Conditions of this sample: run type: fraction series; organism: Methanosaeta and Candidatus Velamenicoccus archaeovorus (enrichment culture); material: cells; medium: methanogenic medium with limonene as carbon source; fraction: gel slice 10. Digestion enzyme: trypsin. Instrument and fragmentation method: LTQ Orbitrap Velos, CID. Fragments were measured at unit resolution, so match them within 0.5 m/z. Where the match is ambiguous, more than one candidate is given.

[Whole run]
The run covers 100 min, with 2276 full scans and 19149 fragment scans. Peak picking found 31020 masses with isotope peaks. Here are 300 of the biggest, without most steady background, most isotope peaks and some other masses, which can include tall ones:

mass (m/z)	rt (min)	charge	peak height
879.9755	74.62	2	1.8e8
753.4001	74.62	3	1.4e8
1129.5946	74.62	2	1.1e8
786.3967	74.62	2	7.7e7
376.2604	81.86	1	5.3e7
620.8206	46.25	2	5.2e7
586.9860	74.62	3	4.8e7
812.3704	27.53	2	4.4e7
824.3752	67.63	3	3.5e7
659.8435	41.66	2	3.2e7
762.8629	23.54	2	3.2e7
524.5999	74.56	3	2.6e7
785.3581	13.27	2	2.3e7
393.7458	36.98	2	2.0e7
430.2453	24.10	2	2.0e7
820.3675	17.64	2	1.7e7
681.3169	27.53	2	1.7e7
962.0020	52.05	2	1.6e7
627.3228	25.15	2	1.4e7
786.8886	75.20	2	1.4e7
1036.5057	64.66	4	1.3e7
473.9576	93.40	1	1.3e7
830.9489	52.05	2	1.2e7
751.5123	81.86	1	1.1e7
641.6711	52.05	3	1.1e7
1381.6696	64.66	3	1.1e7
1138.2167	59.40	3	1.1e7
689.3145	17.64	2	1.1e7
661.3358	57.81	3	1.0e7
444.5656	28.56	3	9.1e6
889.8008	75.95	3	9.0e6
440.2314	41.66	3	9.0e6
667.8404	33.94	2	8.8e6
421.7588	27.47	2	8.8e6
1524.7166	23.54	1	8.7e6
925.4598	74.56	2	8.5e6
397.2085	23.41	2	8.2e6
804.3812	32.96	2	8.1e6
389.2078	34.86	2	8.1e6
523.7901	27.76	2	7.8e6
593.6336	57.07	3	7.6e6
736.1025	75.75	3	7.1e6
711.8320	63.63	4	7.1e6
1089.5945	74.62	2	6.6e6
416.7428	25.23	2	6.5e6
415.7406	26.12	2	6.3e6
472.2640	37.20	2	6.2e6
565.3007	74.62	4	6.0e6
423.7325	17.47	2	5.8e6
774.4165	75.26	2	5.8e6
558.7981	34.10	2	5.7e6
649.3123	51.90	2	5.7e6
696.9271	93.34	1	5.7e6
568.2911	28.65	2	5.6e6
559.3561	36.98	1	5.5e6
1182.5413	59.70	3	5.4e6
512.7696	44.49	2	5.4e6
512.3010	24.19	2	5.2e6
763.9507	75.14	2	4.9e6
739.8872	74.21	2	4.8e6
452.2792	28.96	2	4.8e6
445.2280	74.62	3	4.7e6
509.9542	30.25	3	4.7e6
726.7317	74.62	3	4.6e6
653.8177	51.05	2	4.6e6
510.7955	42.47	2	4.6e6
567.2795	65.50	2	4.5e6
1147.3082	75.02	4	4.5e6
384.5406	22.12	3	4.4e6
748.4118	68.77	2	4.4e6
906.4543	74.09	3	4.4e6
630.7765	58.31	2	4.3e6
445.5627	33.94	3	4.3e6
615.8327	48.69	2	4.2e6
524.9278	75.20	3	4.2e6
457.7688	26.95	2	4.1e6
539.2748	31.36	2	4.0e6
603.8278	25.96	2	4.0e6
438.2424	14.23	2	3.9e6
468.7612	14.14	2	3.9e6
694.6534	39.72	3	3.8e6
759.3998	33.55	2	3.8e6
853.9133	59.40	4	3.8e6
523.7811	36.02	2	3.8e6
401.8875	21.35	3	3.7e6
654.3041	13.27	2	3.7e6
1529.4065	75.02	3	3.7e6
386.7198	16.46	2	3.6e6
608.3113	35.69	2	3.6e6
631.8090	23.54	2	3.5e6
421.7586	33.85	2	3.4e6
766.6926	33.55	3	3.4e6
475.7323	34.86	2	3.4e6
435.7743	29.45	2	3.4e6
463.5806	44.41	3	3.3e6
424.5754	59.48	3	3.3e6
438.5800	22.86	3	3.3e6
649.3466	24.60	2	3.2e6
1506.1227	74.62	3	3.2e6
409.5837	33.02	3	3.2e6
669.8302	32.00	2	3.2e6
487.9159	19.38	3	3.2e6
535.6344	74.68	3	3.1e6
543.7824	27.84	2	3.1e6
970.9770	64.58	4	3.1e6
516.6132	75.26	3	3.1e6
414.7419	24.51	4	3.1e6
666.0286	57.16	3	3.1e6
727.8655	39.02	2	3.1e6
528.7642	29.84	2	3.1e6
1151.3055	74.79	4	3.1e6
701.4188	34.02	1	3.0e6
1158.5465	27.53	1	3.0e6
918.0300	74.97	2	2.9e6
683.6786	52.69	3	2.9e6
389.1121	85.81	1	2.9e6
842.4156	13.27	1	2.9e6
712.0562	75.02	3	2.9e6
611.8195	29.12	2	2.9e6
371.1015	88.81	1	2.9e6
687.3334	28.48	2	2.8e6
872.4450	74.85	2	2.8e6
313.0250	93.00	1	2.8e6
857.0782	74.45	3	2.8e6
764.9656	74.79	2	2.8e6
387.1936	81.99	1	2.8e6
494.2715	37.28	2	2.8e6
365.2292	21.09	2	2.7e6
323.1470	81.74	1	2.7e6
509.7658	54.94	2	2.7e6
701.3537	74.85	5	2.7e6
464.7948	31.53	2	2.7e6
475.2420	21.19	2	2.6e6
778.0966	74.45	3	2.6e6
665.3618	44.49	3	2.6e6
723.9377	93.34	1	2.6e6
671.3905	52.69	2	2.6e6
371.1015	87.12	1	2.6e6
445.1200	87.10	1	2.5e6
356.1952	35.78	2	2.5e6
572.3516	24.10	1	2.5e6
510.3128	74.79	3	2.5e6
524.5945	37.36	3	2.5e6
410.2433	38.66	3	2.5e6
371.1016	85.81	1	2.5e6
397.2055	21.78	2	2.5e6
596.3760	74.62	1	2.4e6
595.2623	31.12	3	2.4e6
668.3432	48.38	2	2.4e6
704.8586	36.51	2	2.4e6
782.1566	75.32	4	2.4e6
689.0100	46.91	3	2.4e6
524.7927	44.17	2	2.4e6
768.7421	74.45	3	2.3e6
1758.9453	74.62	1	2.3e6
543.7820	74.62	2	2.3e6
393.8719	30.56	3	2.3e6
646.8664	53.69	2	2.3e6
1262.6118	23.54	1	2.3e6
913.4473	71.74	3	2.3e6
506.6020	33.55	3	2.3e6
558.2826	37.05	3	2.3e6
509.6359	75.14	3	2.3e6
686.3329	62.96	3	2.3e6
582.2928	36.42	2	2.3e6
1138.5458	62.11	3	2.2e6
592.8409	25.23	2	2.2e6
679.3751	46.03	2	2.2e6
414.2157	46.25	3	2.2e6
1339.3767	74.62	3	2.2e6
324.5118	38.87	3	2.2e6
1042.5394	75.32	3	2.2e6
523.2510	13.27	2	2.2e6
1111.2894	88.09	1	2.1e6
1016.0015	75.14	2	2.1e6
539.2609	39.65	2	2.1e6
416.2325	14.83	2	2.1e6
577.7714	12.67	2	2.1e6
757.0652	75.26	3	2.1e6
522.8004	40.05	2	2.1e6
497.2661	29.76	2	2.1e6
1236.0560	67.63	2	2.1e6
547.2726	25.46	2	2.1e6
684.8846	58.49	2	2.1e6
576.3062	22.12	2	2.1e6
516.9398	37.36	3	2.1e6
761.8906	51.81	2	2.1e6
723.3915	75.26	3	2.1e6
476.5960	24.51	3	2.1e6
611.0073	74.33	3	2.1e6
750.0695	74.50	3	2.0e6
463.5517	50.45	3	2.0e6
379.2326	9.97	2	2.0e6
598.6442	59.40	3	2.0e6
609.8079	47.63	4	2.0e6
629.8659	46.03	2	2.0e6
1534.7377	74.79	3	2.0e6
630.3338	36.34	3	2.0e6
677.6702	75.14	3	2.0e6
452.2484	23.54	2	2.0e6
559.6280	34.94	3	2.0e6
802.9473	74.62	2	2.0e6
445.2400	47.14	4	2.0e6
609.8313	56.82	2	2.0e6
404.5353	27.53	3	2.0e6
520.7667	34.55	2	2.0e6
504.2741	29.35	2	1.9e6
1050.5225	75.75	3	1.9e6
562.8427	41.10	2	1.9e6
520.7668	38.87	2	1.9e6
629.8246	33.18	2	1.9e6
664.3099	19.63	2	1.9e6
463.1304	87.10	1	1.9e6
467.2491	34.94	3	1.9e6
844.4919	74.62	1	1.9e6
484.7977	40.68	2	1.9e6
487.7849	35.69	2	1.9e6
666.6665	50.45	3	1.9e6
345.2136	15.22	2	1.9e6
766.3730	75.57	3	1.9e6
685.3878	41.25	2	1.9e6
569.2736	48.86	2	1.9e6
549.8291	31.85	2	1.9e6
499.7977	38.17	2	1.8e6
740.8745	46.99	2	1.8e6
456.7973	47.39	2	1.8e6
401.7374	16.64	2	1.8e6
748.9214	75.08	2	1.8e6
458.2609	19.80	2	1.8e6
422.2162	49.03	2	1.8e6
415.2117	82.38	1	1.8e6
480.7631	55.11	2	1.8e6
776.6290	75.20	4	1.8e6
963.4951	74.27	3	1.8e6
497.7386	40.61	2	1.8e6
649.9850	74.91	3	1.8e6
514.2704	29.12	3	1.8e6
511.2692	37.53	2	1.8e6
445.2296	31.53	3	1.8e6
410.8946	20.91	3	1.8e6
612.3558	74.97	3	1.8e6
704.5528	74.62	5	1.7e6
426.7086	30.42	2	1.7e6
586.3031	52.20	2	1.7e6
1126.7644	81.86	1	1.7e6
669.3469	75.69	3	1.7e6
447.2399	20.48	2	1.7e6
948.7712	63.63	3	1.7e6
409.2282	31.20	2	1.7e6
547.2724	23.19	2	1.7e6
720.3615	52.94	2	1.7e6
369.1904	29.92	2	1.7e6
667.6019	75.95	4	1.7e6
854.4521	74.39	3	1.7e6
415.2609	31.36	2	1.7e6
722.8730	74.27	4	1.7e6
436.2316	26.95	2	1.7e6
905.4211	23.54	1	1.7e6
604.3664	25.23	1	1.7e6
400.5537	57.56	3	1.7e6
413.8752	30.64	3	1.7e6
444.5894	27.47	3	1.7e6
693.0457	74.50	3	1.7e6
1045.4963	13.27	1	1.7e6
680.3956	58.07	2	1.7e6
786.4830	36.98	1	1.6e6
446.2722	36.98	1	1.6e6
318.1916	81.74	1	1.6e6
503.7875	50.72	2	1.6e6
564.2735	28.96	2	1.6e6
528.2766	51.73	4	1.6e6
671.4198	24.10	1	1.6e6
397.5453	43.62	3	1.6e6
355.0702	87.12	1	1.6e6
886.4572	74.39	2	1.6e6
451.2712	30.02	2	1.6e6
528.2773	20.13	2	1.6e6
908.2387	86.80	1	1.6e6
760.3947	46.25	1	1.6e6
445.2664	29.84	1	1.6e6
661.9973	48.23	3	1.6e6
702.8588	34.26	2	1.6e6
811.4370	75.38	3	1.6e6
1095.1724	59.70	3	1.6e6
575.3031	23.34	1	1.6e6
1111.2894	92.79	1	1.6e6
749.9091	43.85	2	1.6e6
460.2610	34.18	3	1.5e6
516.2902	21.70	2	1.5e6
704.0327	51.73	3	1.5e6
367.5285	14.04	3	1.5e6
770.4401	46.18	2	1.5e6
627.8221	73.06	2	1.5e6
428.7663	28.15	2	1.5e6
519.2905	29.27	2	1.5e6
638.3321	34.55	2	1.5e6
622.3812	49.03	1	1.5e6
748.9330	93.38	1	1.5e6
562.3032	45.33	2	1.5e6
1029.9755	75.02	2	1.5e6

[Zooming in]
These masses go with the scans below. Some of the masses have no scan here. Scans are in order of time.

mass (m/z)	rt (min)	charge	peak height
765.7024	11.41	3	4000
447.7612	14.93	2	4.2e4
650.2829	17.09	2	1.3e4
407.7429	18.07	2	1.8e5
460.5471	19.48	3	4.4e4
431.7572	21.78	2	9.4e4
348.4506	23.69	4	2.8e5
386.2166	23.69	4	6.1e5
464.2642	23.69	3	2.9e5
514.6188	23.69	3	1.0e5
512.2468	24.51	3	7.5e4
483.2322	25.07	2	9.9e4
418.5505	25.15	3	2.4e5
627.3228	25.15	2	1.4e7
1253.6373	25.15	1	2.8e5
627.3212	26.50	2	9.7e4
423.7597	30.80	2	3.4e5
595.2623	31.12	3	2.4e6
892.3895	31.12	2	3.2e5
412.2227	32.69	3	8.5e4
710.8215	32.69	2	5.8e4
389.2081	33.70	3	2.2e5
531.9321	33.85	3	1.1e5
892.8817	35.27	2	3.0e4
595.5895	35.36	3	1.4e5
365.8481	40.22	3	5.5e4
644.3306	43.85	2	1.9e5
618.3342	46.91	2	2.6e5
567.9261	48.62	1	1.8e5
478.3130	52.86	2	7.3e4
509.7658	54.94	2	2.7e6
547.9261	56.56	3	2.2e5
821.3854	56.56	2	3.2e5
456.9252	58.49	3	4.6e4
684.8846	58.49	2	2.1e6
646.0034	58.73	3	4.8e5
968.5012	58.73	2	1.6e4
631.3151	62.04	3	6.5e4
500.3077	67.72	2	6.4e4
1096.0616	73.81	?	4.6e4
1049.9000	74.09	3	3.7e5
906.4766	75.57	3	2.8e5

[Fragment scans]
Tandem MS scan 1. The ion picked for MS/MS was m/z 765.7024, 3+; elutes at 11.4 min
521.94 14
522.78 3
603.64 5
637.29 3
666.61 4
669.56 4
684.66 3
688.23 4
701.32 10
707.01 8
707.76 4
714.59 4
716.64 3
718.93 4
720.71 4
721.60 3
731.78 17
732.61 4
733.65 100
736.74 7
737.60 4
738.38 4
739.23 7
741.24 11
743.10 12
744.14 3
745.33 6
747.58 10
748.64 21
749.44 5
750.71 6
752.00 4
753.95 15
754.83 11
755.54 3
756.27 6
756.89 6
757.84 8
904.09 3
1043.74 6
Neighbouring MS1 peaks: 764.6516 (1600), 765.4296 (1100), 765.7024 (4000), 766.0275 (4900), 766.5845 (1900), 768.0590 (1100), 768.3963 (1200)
Interpretation: no reliable match

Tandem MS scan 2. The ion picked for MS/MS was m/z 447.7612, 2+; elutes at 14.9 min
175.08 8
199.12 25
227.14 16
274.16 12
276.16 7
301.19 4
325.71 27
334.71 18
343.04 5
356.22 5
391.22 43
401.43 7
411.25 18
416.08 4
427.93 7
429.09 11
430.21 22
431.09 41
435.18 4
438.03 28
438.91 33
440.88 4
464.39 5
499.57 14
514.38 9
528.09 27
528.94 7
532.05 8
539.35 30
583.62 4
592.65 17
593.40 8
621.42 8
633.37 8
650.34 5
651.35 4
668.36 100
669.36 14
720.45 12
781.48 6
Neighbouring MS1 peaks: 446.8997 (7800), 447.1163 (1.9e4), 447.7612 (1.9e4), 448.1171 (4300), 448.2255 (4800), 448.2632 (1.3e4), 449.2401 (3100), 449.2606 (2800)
Interpretation: LLEQHVR
Assignment confidence: almost certain
Peak identities: y1 at 175.08, a2 at 199.12, b2 at 227.14, y2 at 274.16, y5-18^2 at 325.71, y5^2 at 334.71, b3 at 356.22, y6^2 at 391.22, y3 at 411.25, precursor-18^2 at 438.91, y4 at 539.35, b5 at 621.42, y5-18 at 650.34, y5 at 668.36, y5+i at 669.36, b6 at 720.45, y6 at 781.48

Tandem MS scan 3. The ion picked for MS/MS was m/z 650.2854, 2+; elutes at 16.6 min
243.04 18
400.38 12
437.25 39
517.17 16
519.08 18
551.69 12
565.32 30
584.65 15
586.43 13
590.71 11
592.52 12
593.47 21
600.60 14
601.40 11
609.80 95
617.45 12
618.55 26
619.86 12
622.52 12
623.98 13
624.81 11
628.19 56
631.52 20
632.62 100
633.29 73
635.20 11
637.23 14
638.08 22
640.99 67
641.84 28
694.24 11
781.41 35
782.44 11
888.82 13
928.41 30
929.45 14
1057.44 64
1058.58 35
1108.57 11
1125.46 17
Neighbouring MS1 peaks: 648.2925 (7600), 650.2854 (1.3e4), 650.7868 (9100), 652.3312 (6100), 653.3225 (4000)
Interpretation: NQEM(ox)SEQYVR
Assignment confidence: almost certain
Peak identities: b2 at 243.04, y3 at 437.25, b4 at 519.08, y4 at 565.32, y9^2 at 593.47, precursor-18^2 at 640.99, y5 at 694.24, y6 at 781.41, y6+i at 782.44, y7 at 928.41, y7+i at 929.45, y8 at 1057.44, y8+i at 1058.58, b9 at 1125.46

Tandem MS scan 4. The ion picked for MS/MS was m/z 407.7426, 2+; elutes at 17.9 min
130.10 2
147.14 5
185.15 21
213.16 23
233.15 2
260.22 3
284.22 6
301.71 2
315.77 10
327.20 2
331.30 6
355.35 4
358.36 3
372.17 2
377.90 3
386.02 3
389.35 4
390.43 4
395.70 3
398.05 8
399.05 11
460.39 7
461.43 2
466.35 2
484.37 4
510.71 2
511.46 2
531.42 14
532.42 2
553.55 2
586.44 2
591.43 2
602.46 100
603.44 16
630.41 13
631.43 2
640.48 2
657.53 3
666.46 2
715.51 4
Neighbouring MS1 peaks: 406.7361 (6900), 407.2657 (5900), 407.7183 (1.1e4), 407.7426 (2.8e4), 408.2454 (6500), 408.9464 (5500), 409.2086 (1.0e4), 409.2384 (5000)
Interpretation: VLAAEGVR
Assignment confidence: almost certain
Peak identities: a2 at 185.15, b2 at 213.16, b3 at 284.22, y3 at 331.30, b4 at 355.35, y7^2 at 358.36, precursor-18^2 at 399.05, y4 at 460.39, y4+i at 461.43, b5-18 at 466.35, b5 at 484.37, y5 at 531.42, y5+i at 532.42, y6 at 602.46, y6+i at 603.44, b7 at 640.48, y7 at 715.51

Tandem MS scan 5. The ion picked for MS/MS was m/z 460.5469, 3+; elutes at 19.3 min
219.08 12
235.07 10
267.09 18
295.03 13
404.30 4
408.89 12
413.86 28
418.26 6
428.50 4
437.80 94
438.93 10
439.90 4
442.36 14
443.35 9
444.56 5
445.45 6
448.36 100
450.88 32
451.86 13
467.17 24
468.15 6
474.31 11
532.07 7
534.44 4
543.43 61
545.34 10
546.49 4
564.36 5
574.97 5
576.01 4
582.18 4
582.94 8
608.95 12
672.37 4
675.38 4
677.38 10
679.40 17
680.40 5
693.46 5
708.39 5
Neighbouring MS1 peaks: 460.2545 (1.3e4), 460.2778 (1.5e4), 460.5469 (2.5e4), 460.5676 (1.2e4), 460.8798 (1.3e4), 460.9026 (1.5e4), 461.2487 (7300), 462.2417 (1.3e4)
Interpretation: YMGDPHSGSTSIK
Assignment confidence: more likely than not
Peak identities: b2 at 295.03, y8^2 at 408.89, y4 at 448.36, b4 at 467.17, b4+i at 468.15, y11^2 at 543.43, b5 at 564.36, y12^2 at 608.95, y7 at 679.40, y7+i at 680.40

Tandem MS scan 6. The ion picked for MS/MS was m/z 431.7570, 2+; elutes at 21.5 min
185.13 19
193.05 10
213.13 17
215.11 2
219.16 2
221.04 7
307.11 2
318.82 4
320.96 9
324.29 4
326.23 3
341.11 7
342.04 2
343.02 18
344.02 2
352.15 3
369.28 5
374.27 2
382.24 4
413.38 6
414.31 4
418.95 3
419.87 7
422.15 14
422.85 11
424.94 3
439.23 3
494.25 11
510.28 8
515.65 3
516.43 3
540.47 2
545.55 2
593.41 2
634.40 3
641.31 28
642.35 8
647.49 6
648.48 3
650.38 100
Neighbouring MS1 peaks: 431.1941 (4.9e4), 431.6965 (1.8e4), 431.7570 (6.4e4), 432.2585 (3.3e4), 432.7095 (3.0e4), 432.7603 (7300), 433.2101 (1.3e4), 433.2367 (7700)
Interpretation: VIGVTM(ox)VK
Assignment confidence: highly likely
Peak identities: a2 at 185.13, b2 at 213.13, b4 at 369.28, precursor-18^2 at 422.85, y4 at 494.25, y5 at 593.41, y6 at 650.38

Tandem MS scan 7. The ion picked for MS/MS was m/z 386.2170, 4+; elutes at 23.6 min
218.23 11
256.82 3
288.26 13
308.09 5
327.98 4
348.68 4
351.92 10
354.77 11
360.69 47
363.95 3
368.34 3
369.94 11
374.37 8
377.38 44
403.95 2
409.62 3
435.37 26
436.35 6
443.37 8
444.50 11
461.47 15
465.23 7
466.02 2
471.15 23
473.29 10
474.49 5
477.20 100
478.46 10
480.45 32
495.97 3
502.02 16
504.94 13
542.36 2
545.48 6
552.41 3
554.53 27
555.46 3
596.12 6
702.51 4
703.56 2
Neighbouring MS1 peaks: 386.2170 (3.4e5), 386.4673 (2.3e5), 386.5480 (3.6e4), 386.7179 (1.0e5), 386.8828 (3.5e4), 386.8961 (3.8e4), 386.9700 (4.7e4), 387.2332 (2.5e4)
Interpretation: LTHSTDGKPAVFIR
Assignment confidence: almost certain
Peak identities: y3^2 at 218.23, y2 at 288.26, y6^2 at 351.92, b11^3 at 369.94, y3 at 435.37, y3+i at 436.35, y8^2 at 444.50, y13^3 at 477.20, y9^2 at 502.02, b10^2 at 504.94, y10^2 at 552.41, b11^2 at 554.53, y11^2 at 596.12, y6 at 702.51, y6+i at 703.56

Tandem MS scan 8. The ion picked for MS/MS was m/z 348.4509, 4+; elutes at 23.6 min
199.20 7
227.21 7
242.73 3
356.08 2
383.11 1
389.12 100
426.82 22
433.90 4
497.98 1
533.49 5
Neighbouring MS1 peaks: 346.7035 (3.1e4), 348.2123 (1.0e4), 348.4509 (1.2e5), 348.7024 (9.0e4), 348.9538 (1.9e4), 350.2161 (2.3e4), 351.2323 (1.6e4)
Interpretation: IIVAKPGLDGHDR
Assignment confidence: almost certain
Peak identities: a2 at 199.20, b2 at 227.21, y4^2 at 242.73, y11^3 at 389.12, y12^3 at 426.82, y8^2 at 433.90, y10^2 at 533.49

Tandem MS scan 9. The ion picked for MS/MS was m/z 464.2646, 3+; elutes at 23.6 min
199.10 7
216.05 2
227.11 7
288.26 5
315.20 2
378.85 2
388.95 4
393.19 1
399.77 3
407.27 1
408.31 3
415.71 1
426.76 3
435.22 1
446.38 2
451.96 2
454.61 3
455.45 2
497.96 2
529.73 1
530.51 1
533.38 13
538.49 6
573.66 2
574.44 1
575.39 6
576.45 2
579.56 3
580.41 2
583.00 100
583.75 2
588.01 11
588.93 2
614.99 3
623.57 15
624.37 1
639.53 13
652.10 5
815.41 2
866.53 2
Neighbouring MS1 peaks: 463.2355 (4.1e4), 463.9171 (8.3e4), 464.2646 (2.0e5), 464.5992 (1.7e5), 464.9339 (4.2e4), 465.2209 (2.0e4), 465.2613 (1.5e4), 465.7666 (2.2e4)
Same neutral mass as scan 8, at another charge and at about the same time. Shared peaks include that scan's b2, y10^2 and y12^3.
Interpretation: IIVAKPGLDGHDR
Assignment confidence: almost certain
Peak identities: b2 at 227.11, y12^3 at 426.76, b9^2 at 454.61, y9^2 at 497.96, y10^2 at 533.38, y11^2 at 583.00, y12^2 at 639.53

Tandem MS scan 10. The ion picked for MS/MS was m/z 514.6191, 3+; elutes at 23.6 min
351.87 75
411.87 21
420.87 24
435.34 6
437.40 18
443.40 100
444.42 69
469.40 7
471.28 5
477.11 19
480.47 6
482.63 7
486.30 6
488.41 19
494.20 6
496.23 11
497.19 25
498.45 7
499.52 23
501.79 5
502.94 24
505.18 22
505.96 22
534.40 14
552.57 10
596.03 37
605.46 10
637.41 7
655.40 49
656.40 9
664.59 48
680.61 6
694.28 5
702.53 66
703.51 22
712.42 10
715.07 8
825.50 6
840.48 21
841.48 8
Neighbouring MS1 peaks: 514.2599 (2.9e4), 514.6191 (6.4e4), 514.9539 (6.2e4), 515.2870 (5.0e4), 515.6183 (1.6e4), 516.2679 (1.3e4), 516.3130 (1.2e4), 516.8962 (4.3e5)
Same neutral mass as scan 7, in a different charge state and at about the same time. Shared peaks include that scan's b10^2, y3, y6, y6^2, y9^2, y10^2, y11^2 and y13^3.
Interpretation: LTHSTDGKPAVFIR
Assignment confidence: almost certain
Peak identities: y6^2 at 351.87, b8-18^2 at 411.87, b8^2 at 420.87, y3 at 435.34, y12^3 at 443.40, b9^2 at 469.40, y13^3 at 477.11, y9^2 at 501.79, b10^2 at 505.18, y4 at 534.40, y10^2 at 552.57, y11^2 at 596.03, y5 at 605.46, b6-18 at 637.41, b6 at 655.40, b6+i at 656.40, y12^2 at 664.59, y6 at 702.53, y6+i at 703.51, b7 at 712.42, y13^2 at 715.07, b8 at 840.48, b8+i at 841.48

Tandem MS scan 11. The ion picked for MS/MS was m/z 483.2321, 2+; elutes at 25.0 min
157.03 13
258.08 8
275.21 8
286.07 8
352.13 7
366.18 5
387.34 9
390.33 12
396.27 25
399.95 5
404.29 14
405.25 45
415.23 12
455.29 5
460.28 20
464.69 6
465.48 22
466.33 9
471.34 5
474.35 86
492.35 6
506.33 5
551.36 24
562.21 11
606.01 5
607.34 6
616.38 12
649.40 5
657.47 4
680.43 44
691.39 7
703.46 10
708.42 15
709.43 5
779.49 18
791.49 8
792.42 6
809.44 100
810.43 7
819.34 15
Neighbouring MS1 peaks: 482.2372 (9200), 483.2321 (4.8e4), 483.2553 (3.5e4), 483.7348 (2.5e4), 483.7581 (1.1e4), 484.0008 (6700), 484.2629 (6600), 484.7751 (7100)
Interpretation: GVEEFEQK
Assignment confidence: almost certain
Peak identities: b2 at 157.03, y2 at 275.21, b3 at 286.07, y6-18^2 at 396.27, y3 at 404.29, y6^2 at 405.25, b4 at 415.23, precursor-18^2 at 474.35, y4 at 551.36, b5 at 562.21, y5 at 680.43, b6 at 691.39, y6 at 809.44, y6+i at 810.43, b7 at 819.34

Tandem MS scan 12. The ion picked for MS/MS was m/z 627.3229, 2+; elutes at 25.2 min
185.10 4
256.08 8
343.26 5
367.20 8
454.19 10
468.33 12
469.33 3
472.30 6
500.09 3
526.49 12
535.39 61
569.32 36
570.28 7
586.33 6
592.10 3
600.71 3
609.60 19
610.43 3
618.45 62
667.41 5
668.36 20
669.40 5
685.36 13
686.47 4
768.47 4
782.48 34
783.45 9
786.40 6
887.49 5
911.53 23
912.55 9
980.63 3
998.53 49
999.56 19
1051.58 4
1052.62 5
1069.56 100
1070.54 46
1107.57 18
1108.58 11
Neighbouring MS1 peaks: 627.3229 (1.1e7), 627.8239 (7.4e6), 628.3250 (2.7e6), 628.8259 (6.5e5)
Interpretation: AIASENVTTGYK
Assignment confidence: almost certain
Peak identities: b2 at 185.10, b3 at 256.08, b4 at 343.26, y3 at 367.20, b5-18 at 454.19, y4 at 468.33, y4+i at 469.33, b5 at 472.30, y10-18^2 at 526.49, y10^2 at 535.39, y5 at 569.32, y5+i at 570.28, b6 at 586.33, y11^2 at 592.10, precursor-18^2 at 618.45, b7-18 at 667.41, y6 at 668.36, y6+i at 669.40, b7 at 685.36, b7+i at 686.47, b8-18 at 768.47, y7 at 782.48, y7+i at 783.45, b8 at 786.40, b9 at 887.49, y8 at 911.53, y8+i at 912.55, y9-18 at 980.63, y9 at 998.53, y9+i at 999.56, y10-18 at 1051.58, y10-17 at 1052.62, y10 at 1069.56, y10+i at 1070.54, b11 at 1107.57, b11+i at 1108.58

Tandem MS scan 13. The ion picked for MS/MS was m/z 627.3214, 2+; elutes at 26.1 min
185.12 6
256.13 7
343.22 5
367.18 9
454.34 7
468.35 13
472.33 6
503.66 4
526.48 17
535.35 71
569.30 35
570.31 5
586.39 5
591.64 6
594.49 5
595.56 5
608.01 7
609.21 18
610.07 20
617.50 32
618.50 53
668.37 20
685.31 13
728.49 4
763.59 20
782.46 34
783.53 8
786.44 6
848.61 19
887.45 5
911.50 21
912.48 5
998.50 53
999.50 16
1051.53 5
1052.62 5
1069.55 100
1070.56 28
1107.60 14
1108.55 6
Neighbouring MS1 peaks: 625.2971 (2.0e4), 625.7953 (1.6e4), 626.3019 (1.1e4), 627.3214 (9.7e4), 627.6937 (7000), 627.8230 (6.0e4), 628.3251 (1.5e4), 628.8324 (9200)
The same precursor as scan 12. The peaks in common include scan 12's y4, y5, y6, y7, y8, y9, y10 and y10^2.
Interpretation: AIASENVTTGYK
Assignment confidence: almost certain
Peak identities: b2 at 185.12, b3 at 256.13, b4 at 343.22, y3 at 367.18, b5-18 at 454.34, y4 at 468.35, b5 at 472.33, y10-18^2 at 526.48, y10^2 at 535.35, y5 at 569.30, y5+i at 570.31, b6 at 586.39, precursor-18^2 at 618.50, y6 at 668.37, b7 at 685.31, y7 at 782.46, y7+i at 783.53, b8 at 786.44, b9 at 887.45, y8 at 911.50, y8+i at 912.48, y9 at 998.50, y9+i at 999.50, y10-18 at 1051.53, y10-17 at 1052.62, y10 at 1069.55, y10+i at 1070.56, b11 at 1107.60, b11+i at 1108.55

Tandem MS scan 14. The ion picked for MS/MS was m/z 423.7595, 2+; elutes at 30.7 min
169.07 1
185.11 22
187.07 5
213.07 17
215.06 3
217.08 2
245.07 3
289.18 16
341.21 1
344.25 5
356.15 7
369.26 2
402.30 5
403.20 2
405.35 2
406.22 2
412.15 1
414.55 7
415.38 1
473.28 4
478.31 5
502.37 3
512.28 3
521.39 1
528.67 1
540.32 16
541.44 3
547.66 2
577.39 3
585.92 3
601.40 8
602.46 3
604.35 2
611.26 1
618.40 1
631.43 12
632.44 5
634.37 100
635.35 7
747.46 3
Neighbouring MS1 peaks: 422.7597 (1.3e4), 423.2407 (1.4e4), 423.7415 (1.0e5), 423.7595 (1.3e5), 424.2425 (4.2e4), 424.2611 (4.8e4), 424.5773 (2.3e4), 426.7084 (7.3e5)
Compared with scan 6, the neutral mass is about 16.00 Da lighter. Shared peaks include that scan's b2 and b4. Moved by the same mass: scan 6's y4 to 478.31, y5 to 577.39, y6 to 634.37.
Interpretation: VIGVTMVK
Assignment confidence: almost certain
Peak identities: a2 at 185.11, b2 at 213.07, y5^2 at 289.18, b4 at 369.26, y4 at 478.31, y5 at 577.39, b6 at 601.40, b6+i at 602.46, y6 at 634.37, y6+i at 635.35, y7 at 747.46

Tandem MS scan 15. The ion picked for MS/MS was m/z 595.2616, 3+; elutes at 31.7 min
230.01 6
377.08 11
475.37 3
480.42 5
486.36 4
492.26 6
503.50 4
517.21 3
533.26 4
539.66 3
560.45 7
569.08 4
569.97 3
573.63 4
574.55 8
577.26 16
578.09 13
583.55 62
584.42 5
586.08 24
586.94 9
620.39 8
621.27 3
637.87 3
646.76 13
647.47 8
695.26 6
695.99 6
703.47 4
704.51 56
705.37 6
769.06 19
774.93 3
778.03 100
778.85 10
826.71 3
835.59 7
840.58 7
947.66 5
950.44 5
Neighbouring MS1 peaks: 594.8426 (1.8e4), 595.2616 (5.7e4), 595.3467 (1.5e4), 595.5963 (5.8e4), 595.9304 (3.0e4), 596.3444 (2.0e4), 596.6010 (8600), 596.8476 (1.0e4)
Interpretation: NDFDLTKGDGTSNEDR
Assignment confidence: almost certain
Peak identities: b2 at 230.01, b3 at 377.08, b4 at 492.26, y4 at 533.26, y10^2 at 539.66, a5 at 577.26, y5 at 620.39, y5+i at 621.27, y12^2 at 646.76, y13^2 at 704.51, y14-18^2 at 769.06, y14^2 at 778.03, y15^2 at 835.59, y9 at 950.44

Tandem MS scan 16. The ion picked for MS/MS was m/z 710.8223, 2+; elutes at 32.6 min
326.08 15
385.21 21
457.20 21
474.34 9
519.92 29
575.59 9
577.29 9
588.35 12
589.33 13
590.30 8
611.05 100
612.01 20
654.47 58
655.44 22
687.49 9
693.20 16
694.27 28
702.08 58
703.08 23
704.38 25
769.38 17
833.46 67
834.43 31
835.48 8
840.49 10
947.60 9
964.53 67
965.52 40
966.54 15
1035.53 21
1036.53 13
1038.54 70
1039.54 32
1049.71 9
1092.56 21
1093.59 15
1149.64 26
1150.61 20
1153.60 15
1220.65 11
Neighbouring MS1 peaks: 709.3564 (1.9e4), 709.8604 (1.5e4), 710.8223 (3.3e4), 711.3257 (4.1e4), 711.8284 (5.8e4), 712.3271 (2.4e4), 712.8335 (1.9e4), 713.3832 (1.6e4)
Interpretation: not identified

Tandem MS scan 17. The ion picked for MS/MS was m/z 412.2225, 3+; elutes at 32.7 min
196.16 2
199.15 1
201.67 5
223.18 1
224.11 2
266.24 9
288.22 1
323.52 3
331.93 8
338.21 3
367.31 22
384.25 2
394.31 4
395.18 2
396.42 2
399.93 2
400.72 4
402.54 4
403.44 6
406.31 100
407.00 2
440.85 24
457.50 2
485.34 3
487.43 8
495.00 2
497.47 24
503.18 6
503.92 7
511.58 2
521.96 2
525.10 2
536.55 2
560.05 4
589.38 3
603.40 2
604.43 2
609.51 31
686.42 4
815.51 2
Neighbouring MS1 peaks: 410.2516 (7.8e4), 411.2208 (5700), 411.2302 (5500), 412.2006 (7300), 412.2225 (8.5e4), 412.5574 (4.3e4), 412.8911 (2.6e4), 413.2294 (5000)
Interpretation: QLLFSDEARR
Assignment confidence: almost certain
Peak identities: y3^2 at 201.67, y4^2 at 266.24, b3-17 at 338.21, y6^2 at 367.31, y3-18 at 384.25, precursor-18^3 at 406.31, y7^2 at 440.85, b4-17 at 485.34, y8^2 at 497.47, b5 at 589.38, b6-18 at 686.42

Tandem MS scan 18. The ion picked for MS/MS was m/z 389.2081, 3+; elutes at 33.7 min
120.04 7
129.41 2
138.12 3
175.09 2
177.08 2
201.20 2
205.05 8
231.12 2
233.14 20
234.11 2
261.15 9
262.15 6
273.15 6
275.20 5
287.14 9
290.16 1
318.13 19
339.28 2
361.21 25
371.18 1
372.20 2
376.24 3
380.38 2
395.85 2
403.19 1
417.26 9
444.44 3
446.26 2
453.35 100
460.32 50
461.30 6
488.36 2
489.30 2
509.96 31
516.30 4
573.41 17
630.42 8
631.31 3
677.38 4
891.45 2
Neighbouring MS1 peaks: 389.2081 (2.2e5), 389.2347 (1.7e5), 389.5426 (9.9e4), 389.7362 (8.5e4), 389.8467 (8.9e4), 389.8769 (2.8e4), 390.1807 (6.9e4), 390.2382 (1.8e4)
Interpretation: FLDISEADKK
Assignment confidence: almost certain
Peak identities: y2^2 at 138.12, a2 at 233.14, b2 at 261.15, y2 at 275.20, y5-17^2 or y5-18^2 at 287.14, y6^2 at 339.28, y3-18 at 372.20, b3 at 376.24, y7^2 at 395.85, b8^2 at 446.26, y8^2 at 453.35, y9^2 at 509.96, y5-17 at 573.41, y6 at 677.38, b8 at 891.45

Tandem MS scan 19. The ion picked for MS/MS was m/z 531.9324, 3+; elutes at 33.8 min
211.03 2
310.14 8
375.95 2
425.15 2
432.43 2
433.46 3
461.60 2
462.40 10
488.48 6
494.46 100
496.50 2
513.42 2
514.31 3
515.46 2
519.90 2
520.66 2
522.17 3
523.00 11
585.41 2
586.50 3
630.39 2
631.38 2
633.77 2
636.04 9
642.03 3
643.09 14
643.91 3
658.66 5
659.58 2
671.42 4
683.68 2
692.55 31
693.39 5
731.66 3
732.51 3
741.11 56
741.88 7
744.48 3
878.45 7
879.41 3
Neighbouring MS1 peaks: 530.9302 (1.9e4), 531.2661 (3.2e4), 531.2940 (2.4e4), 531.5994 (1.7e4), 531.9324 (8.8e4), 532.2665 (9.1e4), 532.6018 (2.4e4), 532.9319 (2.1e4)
Interpretation: IPLTMDGDKSPEYK
Assignment confidence: almost certain
Peak identities: y2 at 310.14, y8^2 at 462.40, y13^3 at 494.46, y9^2 at 519.90, y10^2 at 585.41, y11^2 at 636.04, b12^2 at 643.09, b6 at 671.42, y12^2 at 692.55, y13^2 at 741.11

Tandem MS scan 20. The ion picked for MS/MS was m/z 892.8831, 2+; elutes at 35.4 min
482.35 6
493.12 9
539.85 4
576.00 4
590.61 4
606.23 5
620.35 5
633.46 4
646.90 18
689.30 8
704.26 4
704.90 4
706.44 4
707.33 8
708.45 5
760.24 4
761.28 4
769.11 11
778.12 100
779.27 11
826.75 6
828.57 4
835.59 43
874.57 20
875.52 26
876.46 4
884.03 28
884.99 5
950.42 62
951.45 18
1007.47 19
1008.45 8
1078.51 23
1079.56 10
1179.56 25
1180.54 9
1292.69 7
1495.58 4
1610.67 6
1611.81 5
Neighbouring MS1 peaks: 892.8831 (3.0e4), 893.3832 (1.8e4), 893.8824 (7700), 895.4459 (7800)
Against scan 15, the neutral mass is about 0.99 Da heavier. Recurring here: scan 15's y5, y9, y10^2, y12^2, y14^2 and y15^2.
Interpretation: N(deam)DFDLTKGDGTSNEDR
Assignment confidence: highly likely
Peak identities: b4 at 493.12, y10^2 at 539.85, b5 at 606.23, y5 at 620.35, y12^2 at 646.90, b6-18 at 689.30, b6 at 707.33, b6+i at 708.45, y7-17 at 761.28, y14-18^2 at 769.11, y14^2 at 778.12, y15^2 at 835.59, b8-18 at 874.57, b8-17 or y8-18 at 875.52, precursor-18^2 at 884.03, y9 at 950.42, y9+i at 951.45, b9 at 1007.47, b9+i at 1008.45, y10 at 1078.51, y10+i at 1079.56, y11 at 1179.56, y11+i at 1180.54, y12 at 1292.69, b14 at 1495.58, b15 at 1610.67, b15+i at 1611.81

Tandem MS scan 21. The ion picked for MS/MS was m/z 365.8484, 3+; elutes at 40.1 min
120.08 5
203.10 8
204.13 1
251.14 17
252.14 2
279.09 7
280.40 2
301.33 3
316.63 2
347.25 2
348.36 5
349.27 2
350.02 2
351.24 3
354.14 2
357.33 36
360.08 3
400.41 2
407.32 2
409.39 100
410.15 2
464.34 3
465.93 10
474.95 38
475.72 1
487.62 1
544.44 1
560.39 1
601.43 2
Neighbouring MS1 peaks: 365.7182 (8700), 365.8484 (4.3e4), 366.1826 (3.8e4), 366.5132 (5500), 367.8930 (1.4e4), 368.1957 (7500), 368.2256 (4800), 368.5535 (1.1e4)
Interpretation: FMSEHLFGK
Assignment confidence: almost certain
Peak identities: a2 at 251.14, b2 at 279.09, y5^2 at 301.33, y3 at 351.24, precursor-18^3 at 360.08, y7^2 at 409.39, y4 at 464.34, y8-18^2 at 465.93, y8^2 at 474.95

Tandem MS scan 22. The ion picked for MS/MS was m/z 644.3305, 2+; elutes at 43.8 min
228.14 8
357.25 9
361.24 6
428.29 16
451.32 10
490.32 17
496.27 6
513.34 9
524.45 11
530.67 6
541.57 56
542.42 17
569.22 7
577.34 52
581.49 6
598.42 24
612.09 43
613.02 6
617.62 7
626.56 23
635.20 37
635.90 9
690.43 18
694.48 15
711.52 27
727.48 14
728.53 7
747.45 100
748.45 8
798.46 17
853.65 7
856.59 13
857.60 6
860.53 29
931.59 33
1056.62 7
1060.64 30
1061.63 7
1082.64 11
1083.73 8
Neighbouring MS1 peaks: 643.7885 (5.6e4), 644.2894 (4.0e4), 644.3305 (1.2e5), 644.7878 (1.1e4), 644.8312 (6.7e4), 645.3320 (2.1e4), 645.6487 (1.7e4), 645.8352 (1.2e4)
Interpretation: NLEALGLSEEGR
Assignment confidence: almost certain
Peak identities: b2 at 228.14, b3 at 357.25, y3 at 361.24, b4 at 428.29, y4 at 490.32, a5 at 513.34, b5-17 at 524.45, b5 at 541.57, b5+i at 542.42, y5 at 577.34, b6-17 at 581.49, b6 at 598.42, precursor-18^2 at 635.20, y6 at 690.43, b7-17 at 694.48, b7 at 711.52, y7 at 747.45, y7+i at 748.45, b8 at 798.46, y8 at 860.53, y9 at 931.59, b10 at 1056.62, y10 at 1060.64, y10+i at 1061.63

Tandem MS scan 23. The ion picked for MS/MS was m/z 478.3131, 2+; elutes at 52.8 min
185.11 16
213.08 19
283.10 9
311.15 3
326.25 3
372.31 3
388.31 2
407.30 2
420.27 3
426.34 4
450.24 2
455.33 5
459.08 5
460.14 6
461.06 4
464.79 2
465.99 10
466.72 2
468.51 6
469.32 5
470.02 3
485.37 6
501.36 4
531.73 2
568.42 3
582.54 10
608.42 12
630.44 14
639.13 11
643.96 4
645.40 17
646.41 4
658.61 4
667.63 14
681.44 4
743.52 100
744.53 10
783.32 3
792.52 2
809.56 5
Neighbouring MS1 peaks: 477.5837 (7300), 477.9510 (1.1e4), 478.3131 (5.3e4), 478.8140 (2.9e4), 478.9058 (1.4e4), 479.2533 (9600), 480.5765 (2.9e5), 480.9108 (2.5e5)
Interpretation: VLIAALVEK
Assignment confidence: about even
Peak identities: a2 at 185.11, b2 at 213.08, b3 at 326.25, y7^2 at 372.31, b5 at 468.51, y6 at 630.44, y7 at 743.52, y7+i at 744.53, b8 at 809.56

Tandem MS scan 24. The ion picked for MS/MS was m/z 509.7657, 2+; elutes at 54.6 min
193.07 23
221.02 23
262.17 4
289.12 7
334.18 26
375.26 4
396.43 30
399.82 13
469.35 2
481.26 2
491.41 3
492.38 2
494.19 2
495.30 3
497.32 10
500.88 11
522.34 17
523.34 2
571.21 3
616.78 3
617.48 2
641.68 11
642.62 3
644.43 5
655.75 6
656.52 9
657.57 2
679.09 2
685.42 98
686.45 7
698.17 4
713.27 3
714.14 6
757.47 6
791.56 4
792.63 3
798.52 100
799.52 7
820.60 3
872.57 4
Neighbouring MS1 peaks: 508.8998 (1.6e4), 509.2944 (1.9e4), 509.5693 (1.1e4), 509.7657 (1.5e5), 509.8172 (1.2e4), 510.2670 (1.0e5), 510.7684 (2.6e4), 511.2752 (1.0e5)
Interpretation: GYLYFIDK
Assignment confidence: about even
Runners-up: GYLYFLDK (about even)
Mass alone cannot separate the I and L versions.
Peak identities for the leading candidate: a2 at 193.07, b2 at 221.02, y2 at 262.17, b3 at 334.18, y3 at 375.26, y6^2 at 399.82, b4 at 497.32, precursor-18^2 at 500.88, y4 at 522.34, y4+i at 523.34, b5 at 644.43, y5 at 685.42, y5+i at 686.45, b6 at 757.47, y6 at 798.52, y6+i at 799.52, b7 at 872.57

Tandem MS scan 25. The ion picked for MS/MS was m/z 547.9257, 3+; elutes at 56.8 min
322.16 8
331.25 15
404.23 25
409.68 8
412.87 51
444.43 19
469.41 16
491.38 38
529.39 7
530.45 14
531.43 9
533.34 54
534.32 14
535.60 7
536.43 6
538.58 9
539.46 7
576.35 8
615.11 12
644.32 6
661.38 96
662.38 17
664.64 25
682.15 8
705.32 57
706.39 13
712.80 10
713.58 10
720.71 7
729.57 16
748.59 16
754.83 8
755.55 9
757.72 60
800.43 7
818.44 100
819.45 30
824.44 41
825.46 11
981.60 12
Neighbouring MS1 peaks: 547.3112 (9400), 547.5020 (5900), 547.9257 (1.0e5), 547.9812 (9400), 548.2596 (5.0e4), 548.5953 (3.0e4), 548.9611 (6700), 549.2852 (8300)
Interpretation: LADFEELYQEDAAK
Assignment confidence: almost certain
Peak identities: y6^2 at 331.25, y4 at 404.23, b7^2 at 409.68, y7^2 at 412.87, y8^2 at 469.41, b8^2 at 491.38, y5 at 533.34, y5+i at 534.32, b5 at 576.35, y6-17 at 644.32, y6 at 661.38, y6+i at 662.38, b6 at 705.32, b6+i at 706.39, b12^2 at 712.80, y12^2 at 729.57, b13^2 at 748.59, b7-18 at 800.43, b7 at 818.44, b7+i at 819.45, y7 at 824.44, y7+i at 825.46, b8 at 981.60

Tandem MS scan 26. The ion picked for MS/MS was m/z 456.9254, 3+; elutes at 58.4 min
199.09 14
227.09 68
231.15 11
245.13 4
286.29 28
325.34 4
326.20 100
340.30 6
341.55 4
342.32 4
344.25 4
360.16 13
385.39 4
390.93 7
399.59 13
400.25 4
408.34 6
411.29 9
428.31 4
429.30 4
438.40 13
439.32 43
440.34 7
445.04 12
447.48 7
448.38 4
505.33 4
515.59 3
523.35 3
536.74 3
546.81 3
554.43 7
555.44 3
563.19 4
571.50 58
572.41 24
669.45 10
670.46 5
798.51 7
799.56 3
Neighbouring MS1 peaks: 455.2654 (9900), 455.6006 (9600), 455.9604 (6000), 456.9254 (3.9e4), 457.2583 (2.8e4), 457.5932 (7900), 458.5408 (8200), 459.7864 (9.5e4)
Interpretation: LLIVDDEPDVLK
Assignment confidence: almost certain
Peak identities: b2 at 227.09, y5^2 at 286.29, b6-18^2 at 326.20, b3 at 340.30, y7^2 at 408.34, a4 at 411.29, b4 or b8-18^2 at 439.32, b5 at 554.43, y5 at 571.50, y5+i at 572.41, b6 at 669.45, b6+i at 670.46, b7 at 798.51, b7+i at 799.56

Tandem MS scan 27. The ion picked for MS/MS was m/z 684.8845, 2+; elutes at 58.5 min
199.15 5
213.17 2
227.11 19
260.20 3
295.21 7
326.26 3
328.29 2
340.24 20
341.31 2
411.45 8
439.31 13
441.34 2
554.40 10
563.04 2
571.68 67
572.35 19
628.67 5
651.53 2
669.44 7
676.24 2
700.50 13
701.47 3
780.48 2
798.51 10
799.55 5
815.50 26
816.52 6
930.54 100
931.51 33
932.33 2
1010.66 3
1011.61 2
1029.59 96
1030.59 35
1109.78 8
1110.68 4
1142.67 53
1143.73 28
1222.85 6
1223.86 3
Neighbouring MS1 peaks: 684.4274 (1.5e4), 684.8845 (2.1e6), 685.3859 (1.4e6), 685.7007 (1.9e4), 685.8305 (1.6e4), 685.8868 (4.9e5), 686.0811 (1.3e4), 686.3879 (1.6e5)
Same neutral mass as scan 26, at another charge and at about the same time. Shared peaks include scan 26's b2, b3, b5, b6 and b7.
Interpretation: LLIVDDEPDVLK
Assignment confidence: almost certain
Peak identities: a2 at 199.15, b2 at 227.11, y2 at 260.20, b3 at 340.24, a4 at 411.45, b4 at 439.31, b5 at 554.40, y10^2 at 571.68, y11^2 at 628.67, b6-18 at 651.53, b6 at 669.44, y6 at 700.50, y6+i at 701.47, b7-18 at 780.48, b7 at 798.51, b7+i at 799.55, y7 at 815.50, y7+i at 816.52, y8 at 930.54, y8+i at 931.51, b9 at 1010.66, y9 at 1029.59, y9+i at 1030.59, b10 at 1109.78, b10+i at 1110.68, y10 at 1142.67, y10+i at 1143.73, b11 at 1222.85, b11+i at 1223.86

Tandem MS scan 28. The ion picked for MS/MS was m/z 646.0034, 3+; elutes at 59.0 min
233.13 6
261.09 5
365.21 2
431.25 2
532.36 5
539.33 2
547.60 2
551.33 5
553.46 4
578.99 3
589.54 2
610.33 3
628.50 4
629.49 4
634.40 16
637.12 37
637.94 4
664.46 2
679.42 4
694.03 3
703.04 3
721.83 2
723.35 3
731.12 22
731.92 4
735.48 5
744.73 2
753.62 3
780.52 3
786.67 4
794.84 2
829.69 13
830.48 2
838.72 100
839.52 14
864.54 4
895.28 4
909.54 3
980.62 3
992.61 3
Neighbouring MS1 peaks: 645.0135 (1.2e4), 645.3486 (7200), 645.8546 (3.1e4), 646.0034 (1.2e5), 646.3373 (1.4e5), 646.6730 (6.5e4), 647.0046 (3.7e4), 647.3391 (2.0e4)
Interpretation: FLSQPFHVAETFTGVAGK
Assignment confidence: almost certain
Peak identities: a2 at 233.13, b2 at 261.09, y5 at 431.25, y6 at 532.36, b10^2 at 578.99, y7 at 679.42, b12^2 at 703.04, y14^2 at 731.12, b13^2 at 753.62, y8 at 780.52, y16-18^2 at 829.69, y16^2 at 838.72, y9 at 909.54, y10 at 980.62

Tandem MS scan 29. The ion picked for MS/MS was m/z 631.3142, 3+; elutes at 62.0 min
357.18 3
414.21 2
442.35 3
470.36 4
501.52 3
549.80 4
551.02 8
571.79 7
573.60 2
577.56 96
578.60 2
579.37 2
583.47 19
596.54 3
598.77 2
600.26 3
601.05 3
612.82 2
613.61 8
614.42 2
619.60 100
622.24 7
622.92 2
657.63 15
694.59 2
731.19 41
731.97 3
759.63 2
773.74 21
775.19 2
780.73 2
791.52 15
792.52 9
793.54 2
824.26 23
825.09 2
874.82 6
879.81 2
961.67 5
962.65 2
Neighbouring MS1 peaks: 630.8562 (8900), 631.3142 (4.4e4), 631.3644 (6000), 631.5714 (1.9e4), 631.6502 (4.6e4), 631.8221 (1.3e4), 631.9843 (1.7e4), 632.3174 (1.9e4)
Interpretation: GSTWFNVDQYPHISLK
Assignment confidence: almost certain
Peak identities: b4-18 at 414.21, y4-18 at 442.35, y9^2 at 551.02, y14-18^3 at 577.56, y14^3 at 583.47, y11^2 at 657.63, y6 at 694.59, y12^2 at 731.19, b13^2 at 773.74, y13^2 at 824.26

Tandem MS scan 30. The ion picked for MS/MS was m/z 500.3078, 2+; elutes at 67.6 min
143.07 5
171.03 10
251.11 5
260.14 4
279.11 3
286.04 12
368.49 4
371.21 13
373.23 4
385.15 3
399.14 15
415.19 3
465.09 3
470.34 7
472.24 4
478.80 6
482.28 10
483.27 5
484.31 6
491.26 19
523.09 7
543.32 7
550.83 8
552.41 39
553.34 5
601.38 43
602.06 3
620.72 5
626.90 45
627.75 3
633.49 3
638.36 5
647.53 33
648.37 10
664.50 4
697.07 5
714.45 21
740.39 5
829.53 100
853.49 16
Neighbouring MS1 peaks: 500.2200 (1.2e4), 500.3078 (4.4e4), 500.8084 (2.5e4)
Interpretation: GIDIVELLK
Assignment confidence: almost certain
Peak identities: a2 at 143.07, b2 at 171.03, y2 at 260.14, b3 at 286.04, a4 at 371.21, y3 at 373.23, b4 at 399.14, y7^2 at 415.19, a5 at 470.34, y4-18 at 484.31, precursor-18^2 at 491.26, y5 at 601.38, y6 at 714.45, b7 at 740.39, y7 at 829.53, b8 at 853.49

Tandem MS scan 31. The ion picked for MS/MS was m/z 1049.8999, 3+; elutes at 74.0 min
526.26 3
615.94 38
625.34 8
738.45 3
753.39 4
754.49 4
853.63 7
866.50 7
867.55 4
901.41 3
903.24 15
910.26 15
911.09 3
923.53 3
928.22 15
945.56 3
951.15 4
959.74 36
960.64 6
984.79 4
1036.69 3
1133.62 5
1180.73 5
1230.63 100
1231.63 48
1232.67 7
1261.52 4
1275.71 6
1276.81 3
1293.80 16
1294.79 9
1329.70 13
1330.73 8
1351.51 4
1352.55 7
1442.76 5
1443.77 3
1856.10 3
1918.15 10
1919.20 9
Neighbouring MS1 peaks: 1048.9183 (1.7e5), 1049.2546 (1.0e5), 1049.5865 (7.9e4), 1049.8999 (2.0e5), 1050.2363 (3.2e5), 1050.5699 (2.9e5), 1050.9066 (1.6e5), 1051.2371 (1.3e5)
Interpretation: ELGKPISVQEVIPSDIIVPPADLSFQEAR
Assignment confidence: highly likely
Peak identities: y11^2 at 615.94, b16^2 at 853.63, b17^2 at 910.26, y17^2 at 928.22, b18^2 at 959.74, y18^2 at 984.79, y9 at 1036.69, y10 at 1133.62, b11 at 1180.73, y11 at 1230.63, y11+i at 1231.63, b12-18 at 1275.71, b12 at 1293.80, b12+i at 1294.79, y12 at 1329.70, y12+i at 1330.73, y13 at 1442.76, y13+i at 1443.77, b18 at 1918.15, b18+i at 1919.20

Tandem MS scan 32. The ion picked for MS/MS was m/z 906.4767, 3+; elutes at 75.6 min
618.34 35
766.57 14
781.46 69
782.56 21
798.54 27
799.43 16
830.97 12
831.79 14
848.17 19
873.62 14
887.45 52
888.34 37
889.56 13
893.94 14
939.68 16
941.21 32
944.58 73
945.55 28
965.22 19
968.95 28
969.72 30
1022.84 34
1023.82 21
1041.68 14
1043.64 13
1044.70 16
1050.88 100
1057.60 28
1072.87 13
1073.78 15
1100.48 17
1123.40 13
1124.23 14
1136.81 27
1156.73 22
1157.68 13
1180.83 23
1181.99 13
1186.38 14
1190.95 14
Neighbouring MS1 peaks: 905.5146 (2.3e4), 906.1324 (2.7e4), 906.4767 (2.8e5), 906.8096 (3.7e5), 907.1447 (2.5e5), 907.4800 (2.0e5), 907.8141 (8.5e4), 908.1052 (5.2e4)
Interpretation: ELLYVPTASPISIFEIYPSGYVMK
Assignment confidence: highly likely
Peak identities: b5 at 618.34, b14^2 at 766.57, y7 at 781.46, y7+i at 782.56, b7-18 at 798.54, b7-18+i at 799.43, b15^2 at 830.97, b8 or b16^2 at 887.45, y8 at 944.58, y8+i at 945.55, b17^2 at 968.95, a10 at 1043.64, y19^2 at 1050.88, y9 at 1057.60, y20^2 at 1100.48, a11 at 1156.73

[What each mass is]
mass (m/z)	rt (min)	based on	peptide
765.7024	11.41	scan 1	unknown
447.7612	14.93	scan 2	LLEQHVR
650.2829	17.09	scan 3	NQEM(ox)SEQYVR
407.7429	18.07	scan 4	VLAAEGVR
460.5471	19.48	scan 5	YMGDPHSGSTSIK (uncertain)
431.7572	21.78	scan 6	VIGVTM(ox)VK
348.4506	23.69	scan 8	IIVAKPGLDGHDR
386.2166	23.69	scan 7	LTHSTDGKPAVFIR
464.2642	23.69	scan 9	IIVAKPGLDGHDR
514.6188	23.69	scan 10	LTHSTDGKPAVFIR
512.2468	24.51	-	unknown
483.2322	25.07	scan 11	GVEEFEQK
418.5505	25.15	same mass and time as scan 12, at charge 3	AIASENVTTGYK
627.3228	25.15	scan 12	AIASENVTTGYK
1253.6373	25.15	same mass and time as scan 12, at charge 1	AIASENVTTGYK
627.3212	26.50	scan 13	AIASENVTTGYK
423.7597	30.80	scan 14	VIGVTMVK
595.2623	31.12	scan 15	NDFDLTKGDGTSNEDR
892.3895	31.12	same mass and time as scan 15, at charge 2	NDFDLTKGDGTSNEDR
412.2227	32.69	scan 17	QLLFSDEARR
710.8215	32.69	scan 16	unknown
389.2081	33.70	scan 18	FLDISEADKK
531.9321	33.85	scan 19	IPLTMDGDKSPEYK
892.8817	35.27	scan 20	N(deam)DFDLTKGDGTSNEDR
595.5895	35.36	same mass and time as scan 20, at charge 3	N(deam)DFDLTKGDGTSNEDR
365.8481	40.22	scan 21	FMSEHLFGK
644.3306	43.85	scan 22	NLEALGLSEEGR
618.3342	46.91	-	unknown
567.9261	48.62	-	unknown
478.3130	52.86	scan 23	VLIAALVEK (uncertain)
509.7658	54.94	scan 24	GYLYFIDK (I or L uncertain)
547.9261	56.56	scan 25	LADFEELYQEDAAK
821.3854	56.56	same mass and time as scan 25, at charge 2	LADFEELYQEDAAK
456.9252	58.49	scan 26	LLIVDDEPDVLK
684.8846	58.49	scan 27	LLIVDDEPDVLK
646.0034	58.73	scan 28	FLSQPFHVAETFTGVAGK
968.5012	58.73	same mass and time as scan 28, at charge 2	FLSQPFHVAETFTGVAGK
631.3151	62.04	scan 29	GSTWFNVDQYPHISLK
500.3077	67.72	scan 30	GIDIVELLK
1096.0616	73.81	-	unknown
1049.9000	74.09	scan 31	ELGKPISVQEVIPSDIIVPPADLSFQEAR
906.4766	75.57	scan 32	ELLYVPTASPISIFEIYPSGYVMK